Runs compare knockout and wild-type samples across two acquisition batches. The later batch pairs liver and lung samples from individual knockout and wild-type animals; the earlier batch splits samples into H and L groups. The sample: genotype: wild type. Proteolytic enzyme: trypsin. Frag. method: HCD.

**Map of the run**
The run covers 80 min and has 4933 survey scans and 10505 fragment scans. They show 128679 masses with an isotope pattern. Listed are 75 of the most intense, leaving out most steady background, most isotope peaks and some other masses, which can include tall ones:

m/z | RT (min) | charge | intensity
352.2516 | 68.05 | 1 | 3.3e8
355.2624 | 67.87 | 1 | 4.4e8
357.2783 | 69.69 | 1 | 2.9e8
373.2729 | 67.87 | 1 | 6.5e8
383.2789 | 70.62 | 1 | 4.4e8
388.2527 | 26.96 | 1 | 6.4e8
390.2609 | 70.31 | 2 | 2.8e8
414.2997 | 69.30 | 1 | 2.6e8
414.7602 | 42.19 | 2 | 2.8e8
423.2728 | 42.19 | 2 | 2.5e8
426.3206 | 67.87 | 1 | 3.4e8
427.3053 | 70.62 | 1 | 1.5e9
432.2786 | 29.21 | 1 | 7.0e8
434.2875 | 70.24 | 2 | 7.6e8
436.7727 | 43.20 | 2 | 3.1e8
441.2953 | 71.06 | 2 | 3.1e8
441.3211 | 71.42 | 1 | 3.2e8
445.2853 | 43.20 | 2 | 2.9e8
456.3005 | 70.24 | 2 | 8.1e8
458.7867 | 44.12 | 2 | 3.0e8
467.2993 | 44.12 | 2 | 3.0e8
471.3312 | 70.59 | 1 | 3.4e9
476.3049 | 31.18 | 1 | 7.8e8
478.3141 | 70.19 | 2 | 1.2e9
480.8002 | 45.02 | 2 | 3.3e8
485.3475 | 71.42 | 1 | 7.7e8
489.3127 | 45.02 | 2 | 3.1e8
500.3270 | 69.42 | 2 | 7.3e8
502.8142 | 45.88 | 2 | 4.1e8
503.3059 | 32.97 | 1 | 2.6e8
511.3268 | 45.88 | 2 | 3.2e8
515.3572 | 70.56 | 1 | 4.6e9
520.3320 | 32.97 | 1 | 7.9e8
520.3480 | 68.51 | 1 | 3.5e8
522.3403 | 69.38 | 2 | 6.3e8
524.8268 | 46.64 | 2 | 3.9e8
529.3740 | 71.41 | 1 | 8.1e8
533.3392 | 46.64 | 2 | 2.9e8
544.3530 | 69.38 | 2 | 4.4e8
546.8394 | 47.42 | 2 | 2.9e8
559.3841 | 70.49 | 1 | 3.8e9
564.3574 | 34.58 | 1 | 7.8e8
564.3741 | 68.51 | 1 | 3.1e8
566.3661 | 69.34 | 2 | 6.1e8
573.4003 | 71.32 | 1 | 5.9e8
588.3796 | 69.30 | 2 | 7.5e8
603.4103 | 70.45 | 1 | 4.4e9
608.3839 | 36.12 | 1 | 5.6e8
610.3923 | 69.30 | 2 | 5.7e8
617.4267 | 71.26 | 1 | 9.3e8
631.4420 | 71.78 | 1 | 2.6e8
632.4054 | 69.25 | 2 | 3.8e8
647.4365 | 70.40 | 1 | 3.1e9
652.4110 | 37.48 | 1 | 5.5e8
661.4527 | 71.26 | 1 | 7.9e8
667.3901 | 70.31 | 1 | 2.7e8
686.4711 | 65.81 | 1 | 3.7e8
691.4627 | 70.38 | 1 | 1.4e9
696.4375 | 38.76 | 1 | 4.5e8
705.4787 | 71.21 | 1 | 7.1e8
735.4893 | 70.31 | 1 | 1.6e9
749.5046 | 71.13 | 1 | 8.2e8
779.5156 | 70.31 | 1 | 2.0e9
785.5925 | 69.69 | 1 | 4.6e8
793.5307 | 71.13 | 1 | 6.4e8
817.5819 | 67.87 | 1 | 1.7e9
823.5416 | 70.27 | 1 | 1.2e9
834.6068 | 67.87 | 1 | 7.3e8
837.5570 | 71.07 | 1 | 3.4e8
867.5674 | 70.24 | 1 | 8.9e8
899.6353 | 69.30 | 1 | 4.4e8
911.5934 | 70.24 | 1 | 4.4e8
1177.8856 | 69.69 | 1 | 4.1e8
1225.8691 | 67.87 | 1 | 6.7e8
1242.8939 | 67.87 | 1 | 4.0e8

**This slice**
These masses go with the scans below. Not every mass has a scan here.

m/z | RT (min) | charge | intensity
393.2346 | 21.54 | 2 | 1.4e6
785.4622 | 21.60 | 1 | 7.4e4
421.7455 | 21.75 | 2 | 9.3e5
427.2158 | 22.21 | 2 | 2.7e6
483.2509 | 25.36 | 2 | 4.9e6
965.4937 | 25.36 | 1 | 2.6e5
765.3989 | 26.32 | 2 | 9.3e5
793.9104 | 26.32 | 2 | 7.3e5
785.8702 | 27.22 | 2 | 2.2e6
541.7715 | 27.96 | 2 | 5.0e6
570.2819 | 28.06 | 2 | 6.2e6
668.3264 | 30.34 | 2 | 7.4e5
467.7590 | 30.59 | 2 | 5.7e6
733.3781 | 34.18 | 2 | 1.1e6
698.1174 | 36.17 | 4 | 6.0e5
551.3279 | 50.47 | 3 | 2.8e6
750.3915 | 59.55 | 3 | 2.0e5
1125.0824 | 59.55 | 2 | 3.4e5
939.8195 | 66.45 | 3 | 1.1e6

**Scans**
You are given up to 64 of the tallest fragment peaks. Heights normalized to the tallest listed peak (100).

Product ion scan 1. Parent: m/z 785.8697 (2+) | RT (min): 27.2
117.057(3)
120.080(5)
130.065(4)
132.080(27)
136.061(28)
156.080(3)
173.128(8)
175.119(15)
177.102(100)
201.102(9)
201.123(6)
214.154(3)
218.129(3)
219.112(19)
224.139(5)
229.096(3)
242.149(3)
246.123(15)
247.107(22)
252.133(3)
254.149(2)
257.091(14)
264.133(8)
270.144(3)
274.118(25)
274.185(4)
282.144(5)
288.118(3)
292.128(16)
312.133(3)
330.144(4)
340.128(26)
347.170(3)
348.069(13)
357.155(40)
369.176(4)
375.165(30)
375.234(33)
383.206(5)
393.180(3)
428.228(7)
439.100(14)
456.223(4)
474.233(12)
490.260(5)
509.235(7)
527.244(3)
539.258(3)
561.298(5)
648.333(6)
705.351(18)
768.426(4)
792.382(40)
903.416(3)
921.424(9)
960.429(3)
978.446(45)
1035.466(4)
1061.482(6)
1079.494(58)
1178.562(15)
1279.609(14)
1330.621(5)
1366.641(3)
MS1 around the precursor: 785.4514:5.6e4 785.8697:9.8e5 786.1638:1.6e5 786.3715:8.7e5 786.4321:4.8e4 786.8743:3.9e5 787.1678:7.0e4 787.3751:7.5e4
Matched peaks:
120.08  immonium F
173.13  int. TV-CO
175.12  y1+
177.10  a1+
201.12  int. TV
264.13  a2+
274.12  b2-H2O+
274.19  y2+
288.12  int. TGE
292.13  b2+
375.17  b3-H2O+
375.23  y3+
393.18  b3+
474.23  b4-H2O+
490.26  y4+
561.30  y5+
648.33  y6+
705.35  y7+
792.38  y8+
903.42  y9-H2O+
921.42  y9+
960.43  y10-H2O+
978.45  y10+
1061.48  y11-H2O+
1079.49  y11+
1178.56  y12+
1279.61  y13+
1366.64  y14+
Suggested sequence: [+57.0215]-FSTVTGESGSADTVR
How sure: high

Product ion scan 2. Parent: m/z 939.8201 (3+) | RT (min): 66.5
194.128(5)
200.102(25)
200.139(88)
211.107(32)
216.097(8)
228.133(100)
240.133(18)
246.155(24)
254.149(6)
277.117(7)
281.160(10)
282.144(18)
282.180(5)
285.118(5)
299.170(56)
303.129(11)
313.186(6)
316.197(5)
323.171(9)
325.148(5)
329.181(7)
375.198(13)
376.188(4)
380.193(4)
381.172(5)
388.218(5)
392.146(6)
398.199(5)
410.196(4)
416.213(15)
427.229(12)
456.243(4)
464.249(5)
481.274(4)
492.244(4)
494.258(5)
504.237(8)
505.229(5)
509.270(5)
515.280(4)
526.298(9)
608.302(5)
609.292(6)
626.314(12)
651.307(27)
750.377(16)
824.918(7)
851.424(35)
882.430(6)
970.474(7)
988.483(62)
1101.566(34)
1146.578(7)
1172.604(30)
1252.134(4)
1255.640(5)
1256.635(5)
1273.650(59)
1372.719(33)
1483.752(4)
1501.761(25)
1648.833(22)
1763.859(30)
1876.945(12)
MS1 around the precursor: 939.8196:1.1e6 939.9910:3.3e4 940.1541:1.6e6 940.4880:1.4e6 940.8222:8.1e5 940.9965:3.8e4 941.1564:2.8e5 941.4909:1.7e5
Matched peaks:
200.10  int. AQ
200.14  a2+
211.11  b2-NH3+
216.10  int. TN
228.13  b2+
246.16  y2+
277.12  int. FE
281.16  b3-H2O+
282.14  b3-NH3+
285.12  int. STN-H2O
299.17  b3+
303.13  int. STN
313.19  int. LAQ
329.18  int. TNL
375.20  y3+
376.19  int. LDF
392.15  int. DFE
416.21  int. QVST
427.23  b4+
456.24  int. NLLD
504.24  y4+
505.23  int. LDFE
509.27  b5-NH3+
526.30  b5+
651.31  y5+
750.38  y6+
824.92  y14++
851.42  y7+
882.43  y15++
970.47  y8-H2O+
988.48  y8+
1101.57  y9+
1146.58  y20++
1172.60  y10+
1255.64  y11-H2O+
1256.64  y11-NH3+
1273.65  y11+
1372.72  y12+
1483.75  y13-H2O+
1501.76  y13+
1648.83  y14+
1763.86  y15+
1876.95  y16+
Suggested sequence: NLAQVSTNLLDFEVTALHTVFEEAR
How sure: very high

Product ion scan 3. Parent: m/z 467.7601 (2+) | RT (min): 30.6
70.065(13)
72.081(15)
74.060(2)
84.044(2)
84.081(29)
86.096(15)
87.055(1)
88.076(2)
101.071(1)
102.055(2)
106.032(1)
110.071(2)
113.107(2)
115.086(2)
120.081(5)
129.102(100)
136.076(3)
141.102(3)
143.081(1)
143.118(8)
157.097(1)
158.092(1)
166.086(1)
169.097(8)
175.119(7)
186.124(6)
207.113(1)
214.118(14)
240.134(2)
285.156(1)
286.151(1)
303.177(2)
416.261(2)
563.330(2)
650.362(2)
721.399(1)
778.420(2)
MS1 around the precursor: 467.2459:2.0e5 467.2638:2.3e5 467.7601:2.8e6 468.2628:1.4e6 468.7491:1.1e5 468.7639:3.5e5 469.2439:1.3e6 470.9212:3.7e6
Matched peaks:
72.08  immonium V
84.04  immonium Q-NH3
86.10  immonium L/I
101.07  immonium Q
120.08  immonium F
129.10  a1+
157.10  b1+
158.09  y1-NH3+
175.12  y1+
186.12  a2+
214.12  b2+
285.16  b3+
286.15  y2-NH3+
303.18  y2+
416.26  y3+
563.33  y4+
650.36  y5+
721.40  y6+
778.42  y7+
Suggested sequence: [+57.0215]-VGASFLQR
How sure: high

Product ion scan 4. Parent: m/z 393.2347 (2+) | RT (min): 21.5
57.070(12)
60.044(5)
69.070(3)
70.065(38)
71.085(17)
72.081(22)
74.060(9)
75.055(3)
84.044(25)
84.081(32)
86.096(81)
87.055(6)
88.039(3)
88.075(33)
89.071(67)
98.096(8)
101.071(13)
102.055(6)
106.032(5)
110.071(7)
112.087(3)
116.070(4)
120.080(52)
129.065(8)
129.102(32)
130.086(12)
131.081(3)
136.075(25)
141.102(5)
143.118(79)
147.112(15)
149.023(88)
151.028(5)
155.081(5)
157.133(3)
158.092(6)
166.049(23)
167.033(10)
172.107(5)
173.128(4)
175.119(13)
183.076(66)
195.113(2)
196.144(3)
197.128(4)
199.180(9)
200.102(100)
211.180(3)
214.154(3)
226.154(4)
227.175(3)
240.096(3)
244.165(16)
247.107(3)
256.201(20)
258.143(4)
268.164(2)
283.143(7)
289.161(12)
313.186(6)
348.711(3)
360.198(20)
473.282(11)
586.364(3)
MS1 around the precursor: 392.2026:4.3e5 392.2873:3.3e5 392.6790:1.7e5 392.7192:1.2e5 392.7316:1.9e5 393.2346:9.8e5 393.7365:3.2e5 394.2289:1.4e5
Matched peaks:
84.04  immonium Q-NH3
86.10  immonium L/I
101.07  immonium Q
112.09  immonium R-NH3
158.09  y1-NH3+
172.11  a2+
175.12  y1+
183.08  b2-NH3+
200.10  b2+
289.16  y3+
313.19  b3+
360.20  y4+
473.28  y5+
586.36  y6+
Suggested sequence: AQILAGGR
How sure: high

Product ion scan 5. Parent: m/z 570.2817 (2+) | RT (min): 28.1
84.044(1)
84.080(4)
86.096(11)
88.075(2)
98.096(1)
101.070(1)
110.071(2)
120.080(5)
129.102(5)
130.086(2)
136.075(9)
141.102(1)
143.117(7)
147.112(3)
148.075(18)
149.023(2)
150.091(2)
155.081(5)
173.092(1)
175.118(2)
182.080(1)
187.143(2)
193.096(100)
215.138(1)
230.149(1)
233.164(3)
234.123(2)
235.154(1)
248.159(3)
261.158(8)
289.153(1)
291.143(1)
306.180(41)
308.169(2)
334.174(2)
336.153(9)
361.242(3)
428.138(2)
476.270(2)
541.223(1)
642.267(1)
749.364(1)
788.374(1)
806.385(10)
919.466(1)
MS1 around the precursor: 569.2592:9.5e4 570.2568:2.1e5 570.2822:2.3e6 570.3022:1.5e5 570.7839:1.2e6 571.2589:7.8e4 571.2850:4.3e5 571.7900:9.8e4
Matched peaks:
84.08  immonium K-NH3
86.10  immonium L/I
129.10  y1-H2O+
130.09  y1-NH3+
136.08  immonium Y
147.11  y1+
187.14  int. LT-CO
193.10  a1+
215.14  int. LT
230.15  y2-H2O+
248.16  y2+
306.18  a2+
334.17  b2+
361.24  y3+
476.27  y4+
749.36  y7+
788.37  y8-H2O+
806.39  y8+
919.47  y9+
Suggested sequence: [+57.0215]-YLGGTDDLTK
How sure: moderate

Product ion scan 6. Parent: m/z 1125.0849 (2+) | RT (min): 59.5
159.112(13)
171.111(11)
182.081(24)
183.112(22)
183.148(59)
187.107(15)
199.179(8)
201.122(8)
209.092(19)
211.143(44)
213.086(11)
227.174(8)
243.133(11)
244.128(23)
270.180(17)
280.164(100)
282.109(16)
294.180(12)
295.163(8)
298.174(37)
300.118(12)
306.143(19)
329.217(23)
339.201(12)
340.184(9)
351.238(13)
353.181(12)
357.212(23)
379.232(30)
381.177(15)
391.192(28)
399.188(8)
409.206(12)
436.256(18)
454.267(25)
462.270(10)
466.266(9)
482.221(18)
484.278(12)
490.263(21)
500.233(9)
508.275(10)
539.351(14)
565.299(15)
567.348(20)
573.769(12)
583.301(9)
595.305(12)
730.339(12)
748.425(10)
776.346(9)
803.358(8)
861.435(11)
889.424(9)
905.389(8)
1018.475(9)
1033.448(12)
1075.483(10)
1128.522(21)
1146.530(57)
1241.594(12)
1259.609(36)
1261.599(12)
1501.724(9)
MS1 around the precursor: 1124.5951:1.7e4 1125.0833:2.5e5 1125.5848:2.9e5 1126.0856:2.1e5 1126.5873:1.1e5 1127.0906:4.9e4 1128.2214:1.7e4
Matched peaks:
182.08  y1+
183.15  a2+
211.14  b2+
244.13  int. SVG
270.18  int. VGI
282.11  int. PDS-H2O
295.16  y2+
298.17  a3+
300.12  int. PDS
340.18  int. IEP
357.21  int. LSVG
399.19  int. PDSV
454.27  int. PLSVG
500.23  int. PDSVT
567.35  int. PLSVGI
595.31  b6-H2O+
748.43  y7+
861.44  a8+
889.42  b8+
1018.48  b9+
1075.48  b10+
1128.52  b11-H2O+
1146.53  b11+
1241.59  b12-H2O+
1259.61  b12+
1501.72  b14+
Suggested sequence: LPDSVTFEEGALIEPLSVGIY
How sure: high

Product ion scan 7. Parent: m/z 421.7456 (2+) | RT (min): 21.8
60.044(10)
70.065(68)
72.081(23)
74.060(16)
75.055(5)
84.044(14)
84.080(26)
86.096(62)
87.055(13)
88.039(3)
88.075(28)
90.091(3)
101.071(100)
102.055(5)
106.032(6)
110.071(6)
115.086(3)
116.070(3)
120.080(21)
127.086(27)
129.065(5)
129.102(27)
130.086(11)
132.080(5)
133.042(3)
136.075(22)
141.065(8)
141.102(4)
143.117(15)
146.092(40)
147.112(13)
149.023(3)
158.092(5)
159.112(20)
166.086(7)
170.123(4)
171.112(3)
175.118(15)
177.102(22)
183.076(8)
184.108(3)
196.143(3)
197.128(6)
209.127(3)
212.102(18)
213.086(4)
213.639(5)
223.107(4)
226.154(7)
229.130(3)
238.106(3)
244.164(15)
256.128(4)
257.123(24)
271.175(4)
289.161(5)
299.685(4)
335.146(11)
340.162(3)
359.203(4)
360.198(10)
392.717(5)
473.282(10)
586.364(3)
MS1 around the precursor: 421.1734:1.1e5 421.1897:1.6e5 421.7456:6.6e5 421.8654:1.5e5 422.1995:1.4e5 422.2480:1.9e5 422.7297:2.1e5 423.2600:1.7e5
Against scan 4, the neutral mass is about 57.02 Da heavier. The peaks in common include scan 4's y1+, y3+, y4+, y5+ and y6+. Shifted by that mass: scan 4's b2+ to 257.12.
Matched peaks:
84.04  immonium Q-NH3
86.10  immonium L/I
101.07  a1+
129.07  b1+
158.09  y1-NH3+
175.12  y1+
229.13  a2+
257.12  b2+
289.16  y3+
360.20  y4+
473.28  y5+
586.36  y6+
Suggested sequence: [+57.0215]-AQILAGGR
How sure: moderate

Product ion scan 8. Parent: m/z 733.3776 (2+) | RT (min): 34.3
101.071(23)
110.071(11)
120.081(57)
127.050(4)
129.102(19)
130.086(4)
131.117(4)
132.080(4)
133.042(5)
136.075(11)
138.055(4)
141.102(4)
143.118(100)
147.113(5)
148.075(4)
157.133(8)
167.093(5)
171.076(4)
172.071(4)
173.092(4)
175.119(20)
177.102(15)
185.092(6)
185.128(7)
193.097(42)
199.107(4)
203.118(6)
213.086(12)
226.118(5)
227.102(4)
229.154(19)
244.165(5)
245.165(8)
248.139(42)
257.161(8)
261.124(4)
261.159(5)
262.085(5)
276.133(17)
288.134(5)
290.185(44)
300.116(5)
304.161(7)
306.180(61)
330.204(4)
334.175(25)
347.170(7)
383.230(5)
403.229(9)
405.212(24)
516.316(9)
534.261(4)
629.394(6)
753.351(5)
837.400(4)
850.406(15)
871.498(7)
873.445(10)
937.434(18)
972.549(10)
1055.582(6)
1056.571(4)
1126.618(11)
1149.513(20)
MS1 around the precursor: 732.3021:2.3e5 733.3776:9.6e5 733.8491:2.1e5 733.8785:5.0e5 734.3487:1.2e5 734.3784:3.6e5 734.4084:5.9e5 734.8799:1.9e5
Matched peaks:
101.07  a1+
120.08  immonium F
175.12  y1+
248.14  a2+
276.13  b2+
304.16  y2+
347.17  b3+
403.23  y3+
516.32  y4+
629.39  y5+
871.50  y7+
972.55  y8+
1055.58  y9-CH4SO+
1126.62  y10-CH4SO+
Suggested sequence: [+57.0215]-AFAM[+15.9949]TNQILVER
How sure: moderate

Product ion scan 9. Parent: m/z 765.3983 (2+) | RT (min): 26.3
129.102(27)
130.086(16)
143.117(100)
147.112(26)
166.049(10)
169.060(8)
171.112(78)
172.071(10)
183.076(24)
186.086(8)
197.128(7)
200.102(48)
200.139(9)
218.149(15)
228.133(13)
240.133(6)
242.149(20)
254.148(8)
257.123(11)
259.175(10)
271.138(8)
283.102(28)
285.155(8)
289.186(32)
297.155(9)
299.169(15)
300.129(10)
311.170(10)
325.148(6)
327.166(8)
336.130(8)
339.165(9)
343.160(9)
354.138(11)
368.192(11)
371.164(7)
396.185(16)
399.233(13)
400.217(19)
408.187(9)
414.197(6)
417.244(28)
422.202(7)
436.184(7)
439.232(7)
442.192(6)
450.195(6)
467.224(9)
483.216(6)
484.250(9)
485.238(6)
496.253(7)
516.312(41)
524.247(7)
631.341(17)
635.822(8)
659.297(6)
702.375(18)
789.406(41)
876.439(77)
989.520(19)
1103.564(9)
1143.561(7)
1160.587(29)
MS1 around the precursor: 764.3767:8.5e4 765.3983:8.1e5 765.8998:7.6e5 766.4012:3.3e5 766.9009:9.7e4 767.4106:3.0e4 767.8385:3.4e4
Matched peaks:
129.10  y1-H2O+
130.09  y1-NH3+
143.12  a2+
147.11  y1+
171.11  b2+
172.07  int. GN
186.09  int. QG
200.10  int. AQ
200.14  y2-H2O+
218.15  y2+
228.13  int. NL
242.15  b3+
257.12  int. AQG
271.14  int. QAA
285.16  int. GNL
289.19  y3+
299.17  int. VAQ
300.13  int. QGN
343.16  int. DVQ
371.16  int. AQGN
399.23  y4-H2O+
400.22  y4-NH3+
414.20  int. ADVQ
417.24  y4+
516.31  y5+
524.25  b6-NH3+
631.34  y6+
635.82  y13-H2O++
702.38  y7+
789.41  y8+
876.44  y9+
989.52  y10+
1103.56  y11+
1143.56  y12-NH3+
1160.59  y12+
Suggested sequence: AVAQGNLSSADVQAAK
How sure: very high

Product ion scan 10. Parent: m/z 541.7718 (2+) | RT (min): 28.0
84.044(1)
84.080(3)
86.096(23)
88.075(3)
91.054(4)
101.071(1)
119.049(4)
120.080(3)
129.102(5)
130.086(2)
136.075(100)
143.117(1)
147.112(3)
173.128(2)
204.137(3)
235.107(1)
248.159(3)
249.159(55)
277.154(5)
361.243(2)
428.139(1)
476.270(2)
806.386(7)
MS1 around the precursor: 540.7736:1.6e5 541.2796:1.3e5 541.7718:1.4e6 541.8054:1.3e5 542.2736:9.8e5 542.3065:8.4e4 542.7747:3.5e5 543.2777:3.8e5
Matched peaks:
84.08  immonium K-NH3
86.10  immonium L/I
129.10  y1-H2O+
130.09  y1-NH3+
136.08  immonium Y
147.11  y1+
248.16  y2+
249.16  a2+
277.15  b2+
361.24  y3+
476.27  y4+
806.39  y8+
Suggested sequence: YLGGTDDLTK
How sure: very high

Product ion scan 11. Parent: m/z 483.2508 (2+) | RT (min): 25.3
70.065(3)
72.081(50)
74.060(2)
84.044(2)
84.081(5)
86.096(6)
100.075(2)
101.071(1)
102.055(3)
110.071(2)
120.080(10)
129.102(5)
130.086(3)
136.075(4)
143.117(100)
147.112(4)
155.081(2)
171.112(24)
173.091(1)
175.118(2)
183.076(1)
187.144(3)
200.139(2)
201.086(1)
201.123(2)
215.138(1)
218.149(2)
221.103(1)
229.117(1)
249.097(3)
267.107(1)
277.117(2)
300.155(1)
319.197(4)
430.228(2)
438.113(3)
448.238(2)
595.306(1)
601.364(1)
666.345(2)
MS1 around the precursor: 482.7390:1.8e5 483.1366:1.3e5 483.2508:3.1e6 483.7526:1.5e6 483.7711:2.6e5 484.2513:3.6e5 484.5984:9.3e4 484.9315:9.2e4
Matched peaks:
72.08  immonium V
74.06  immonium T
84.04  immonium E-H2O
84.08  immonium K-NH3
102.06  immonium E
120.08  immonium F
129.10  y1-H2O+
130.09  y1-NH3+
143.12  a2+
147.11  y1+
155.08  int. TA-H2O
171.11  b2+
173.09  int. TA
183.08  int. EA-H2O
200.14  y2-H2O+
201.09  int. EA
201.12  y2-NH3+
218.15  y2+
229.12  int. VE
277.12  int. FE
300.16  b3+
319.20  y3+
430.23  y4-H2O+
448.24  y4+
595.31  y5+
666.35  y6+
Suggested sequence: AVEAFETAK
How sure: very high

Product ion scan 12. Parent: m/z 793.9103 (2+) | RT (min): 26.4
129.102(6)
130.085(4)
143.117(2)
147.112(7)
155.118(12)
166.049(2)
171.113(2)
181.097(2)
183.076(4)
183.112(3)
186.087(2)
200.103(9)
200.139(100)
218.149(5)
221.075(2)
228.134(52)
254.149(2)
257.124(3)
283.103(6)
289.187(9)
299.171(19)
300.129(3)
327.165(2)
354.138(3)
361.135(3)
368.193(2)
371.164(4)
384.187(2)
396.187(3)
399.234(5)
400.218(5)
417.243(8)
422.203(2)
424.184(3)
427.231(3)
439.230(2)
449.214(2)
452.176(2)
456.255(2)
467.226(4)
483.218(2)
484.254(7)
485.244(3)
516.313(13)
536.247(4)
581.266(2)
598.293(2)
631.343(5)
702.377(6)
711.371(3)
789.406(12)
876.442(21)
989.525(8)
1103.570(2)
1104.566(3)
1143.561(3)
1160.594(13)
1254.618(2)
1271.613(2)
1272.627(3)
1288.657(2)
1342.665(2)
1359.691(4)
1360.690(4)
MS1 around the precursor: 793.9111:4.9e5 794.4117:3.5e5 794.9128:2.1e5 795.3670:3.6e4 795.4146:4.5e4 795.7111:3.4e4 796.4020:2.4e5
Compared with scan 9, this peptide measures about 57.02 Da heavier. The peaks in common include scan 9's y5+, y6+, y7+, y8+, y9+, y10+, y11+ and y12+. Shifted by that mass: scan 9's b2+ to 228.13, b3+ to 299.17.
Matched peaks:
129.10  y1-H2O+
130.09  y1-NH3+
143.12  int. VA-CO
147.11  y1+
171.11  int. VA
186.09  int. QG
200.10  int. AQ
200.14  a2+
218.15  y2+
228.13  b2+
257.12  int. AQG
289.19  y3+
299.17  b3+
300.13  int. QGN
361.14  int. SSAD
371.16  int. AQGN
399.23  y4-H2O+
400.22  y4-NH3+
417.24  y4+
427.23  b4+
456.26  a5+
467.23  b5-NH3+
484.25  b5+
516.31  y5+
581.27  b6-NH3+
598.29  b6+
631.34  y6+
702.38  y7+
711.37  b7+
789.41  y8+
876.44  y9+
989.53  y10+
1103.57  y11+
1104.57  y11+ M+1
1143.56  y12-NH3+
1160.59  y12+
1271.61  y13-NH3+
1272.63  y13-NH3+ M+1
1288.66  y13+
1342.67  y14-NH3+
1359.69  y14+
1360.69  y14+ M+1
Suggested sequence: [+57.0215]-AVAQGNLSSADVQAAK
How sure: low

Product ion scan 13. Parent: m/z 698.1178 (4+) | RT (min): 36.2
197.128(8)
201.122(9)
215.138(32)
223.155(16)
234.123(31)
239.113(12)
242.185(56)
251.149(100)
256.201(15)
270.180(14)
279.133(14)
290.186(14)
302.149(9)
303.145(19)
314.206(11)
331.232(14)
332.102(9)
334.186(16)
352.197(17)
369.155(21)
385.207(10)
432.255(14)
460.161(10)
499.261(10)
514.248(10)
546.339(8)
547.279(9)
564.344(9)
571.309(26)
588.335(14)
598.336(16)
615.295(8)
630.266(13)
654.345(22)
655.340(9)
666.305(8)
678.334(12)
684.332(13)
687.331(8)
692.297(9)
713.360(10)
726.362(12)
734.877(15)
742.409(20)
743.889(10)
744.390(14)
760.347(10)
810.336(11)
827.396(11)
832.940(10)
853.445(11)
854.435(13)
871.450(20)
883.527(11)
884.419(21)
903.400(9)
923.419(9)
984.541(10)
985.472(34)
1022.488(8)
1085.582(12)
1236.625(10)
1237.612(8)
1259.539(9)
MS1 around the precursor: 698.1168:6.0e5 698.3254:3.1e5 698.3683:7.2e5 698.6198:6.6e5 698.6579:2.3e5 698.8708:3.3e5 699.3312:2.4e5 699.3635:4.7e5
Matched peaks:
223.16  a2+
242.19  y2-H2O+
251.15  b2+
314.21  y3-NH3+
331.23  y3+
334.19  b3-H2O+
352.20  b3+
546.34  b5-H2O+
564.34  b5+
571.31  y5-NH3+
588.34  y5+
734.88  b13-H2O++
743.89  b13++
744.39  b13++ M+1
Suggested sequence: IHTIVISVQHNEDITLEAM[+57.0215]QEALK
How sure: very low
Next best: IHTIVISVQH[+57.0215]NEDITLEAMQEALK, very low; IHTIVISVQHNEDITLE[+57.0215]AMQEALK, very low

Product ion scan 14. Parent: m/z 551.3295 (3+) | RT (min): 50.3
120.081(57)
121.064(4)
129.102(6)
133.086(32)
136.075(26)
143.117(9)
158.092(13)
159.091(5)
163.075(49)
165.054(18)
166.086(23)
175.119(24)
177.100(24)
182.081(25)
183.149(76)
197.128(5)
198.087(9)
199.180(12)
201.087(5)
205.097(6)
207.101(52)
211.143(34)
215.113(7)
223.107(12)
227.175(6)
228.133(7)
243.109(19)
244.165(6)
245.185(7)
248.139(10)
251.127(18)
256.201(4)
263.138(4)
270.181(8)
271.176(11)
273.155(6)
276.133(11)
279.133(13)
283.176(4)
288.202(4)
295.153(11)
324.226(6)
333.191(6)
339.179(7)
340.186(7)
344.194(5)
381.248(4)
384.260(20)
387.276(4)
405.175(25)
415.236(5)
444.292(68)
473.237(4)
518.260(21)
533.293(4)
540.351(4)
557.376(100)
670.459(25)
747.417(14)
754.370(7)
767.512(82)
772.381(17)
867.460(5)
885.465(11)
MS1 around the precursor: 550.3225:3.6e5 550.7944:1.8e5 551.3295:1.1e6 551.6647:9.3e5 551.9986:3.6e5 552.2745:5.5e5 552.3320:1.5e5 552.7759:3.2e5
Matched peaks:
158.09  y1-NH3+
175.12  y1+
270.18  int. LGV
271.18  y2-NH3+
273.16  b2+
288.20  y2+
324.23  int. LPI
344.19  b3+
381.25  int. LGLP
384.26  y7++
444.29  y4+
473.24  b4+
540.35  y5-NH3+
557.38  y5+
670.46  y6+
754.37  b7-H2O+
767.51  y7+
772.38  b7+
867.46  b8-H2O+
885.47  b8+
Suggested sequence: [+57.0215]-SKAEELGLPILGVLR
How sure: moderate

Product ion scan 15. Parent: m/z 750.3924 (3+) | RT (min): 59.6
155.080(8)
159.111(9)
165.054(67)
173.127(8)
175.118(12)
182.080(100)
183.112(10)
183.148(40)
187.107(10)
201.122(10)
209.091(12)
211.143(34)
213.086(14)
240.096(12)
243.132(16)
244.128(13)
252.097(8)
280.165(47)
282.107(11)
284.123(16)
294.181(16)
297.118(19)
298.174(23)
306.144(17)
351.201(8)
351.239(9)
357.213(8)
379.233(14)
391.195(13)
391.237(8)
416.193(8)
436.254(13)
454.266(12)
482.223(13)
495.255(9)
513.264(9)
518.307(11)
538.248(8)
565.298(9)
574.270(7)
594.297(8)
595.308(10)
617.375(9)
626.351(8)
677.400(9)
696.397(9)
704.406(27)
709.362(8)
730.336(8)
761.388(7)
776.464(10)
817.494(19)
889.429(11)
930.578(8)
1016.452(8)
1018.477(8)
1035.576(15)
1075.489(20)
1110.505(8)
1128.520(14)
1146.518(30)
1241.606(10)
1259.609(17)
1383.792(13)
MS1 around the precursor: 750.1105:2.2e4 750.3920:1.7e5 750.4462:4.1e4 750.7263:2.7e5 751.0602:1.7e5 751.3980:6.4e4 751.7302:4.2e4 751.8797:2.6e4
Same neutral mass as scan 6, at another charge and at about the same time. Recurring here: that scan's b2+, b8+, b9+, b10+, b11+, b12+ and y1+.
Matched peaks:
182.08  y1+
183.15  a2+
211.14  b2+
244.13  int. SVG
298.17  a3+
357.21  int. LSVG
454.27  int. PLSVG
595.31  b6-H2O+
889.43  b8+
1018.48  b9+
1075.49  b10+
1128.52  b11-H2O+
1146.52  b11+
1241.61  b12-H2O+
1259.61  b12+
Suggested sequence: LPDSVTFEEGALIEPLSVGIY
How sure: high

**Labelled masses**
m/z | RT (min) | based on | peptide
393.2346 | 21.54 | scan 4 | AQILAGGR
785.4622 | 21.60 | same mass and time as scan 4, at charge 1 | AQILAGGR
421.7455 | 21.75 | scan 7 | [+57.0215]-AQILAGGR (uncertain)
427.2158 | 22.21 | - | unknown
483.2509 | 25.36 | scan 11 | AVEAFETAK
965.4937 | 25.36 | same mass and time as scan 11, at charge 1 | AVEAFETAK
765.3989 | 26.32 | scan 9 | AVAQGNLSSADVQAAK
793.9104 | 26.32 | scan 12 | [+57.0215]-AVAQGNLSSADVQAAK (uncertain)
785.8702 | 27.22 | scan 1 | [+57.0215]-FSTVTGESGSADTVR
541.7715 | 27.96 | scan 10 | YLGGTDDLTK
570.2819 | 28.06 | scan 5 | [+57.0215]-YLGGTDDLTK (uncertain)
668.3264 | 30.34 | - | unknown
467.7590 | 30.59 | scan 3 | [+57.0215]-VGASFLQR
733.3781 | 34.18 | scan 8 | [+57.0215]-AFAM[+15.9949]TNQILVER (uncertain)
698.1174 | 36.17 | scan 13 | IHTIVISVQHNEDITLEAM[+57.0215]QEALK (only a guess)
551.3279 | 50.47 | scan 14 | [+57.0215]-SKAEELGLPILGVLR (uncertain)
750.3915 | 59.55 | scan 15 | LPDSVTFEEGALIEPLSVGIY
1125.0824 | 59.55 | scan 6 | LPDSVTFEEGALIEPLSVGIY
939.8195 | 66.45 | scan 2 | NLAQVSTNLLDFEVTALHTVFEEAR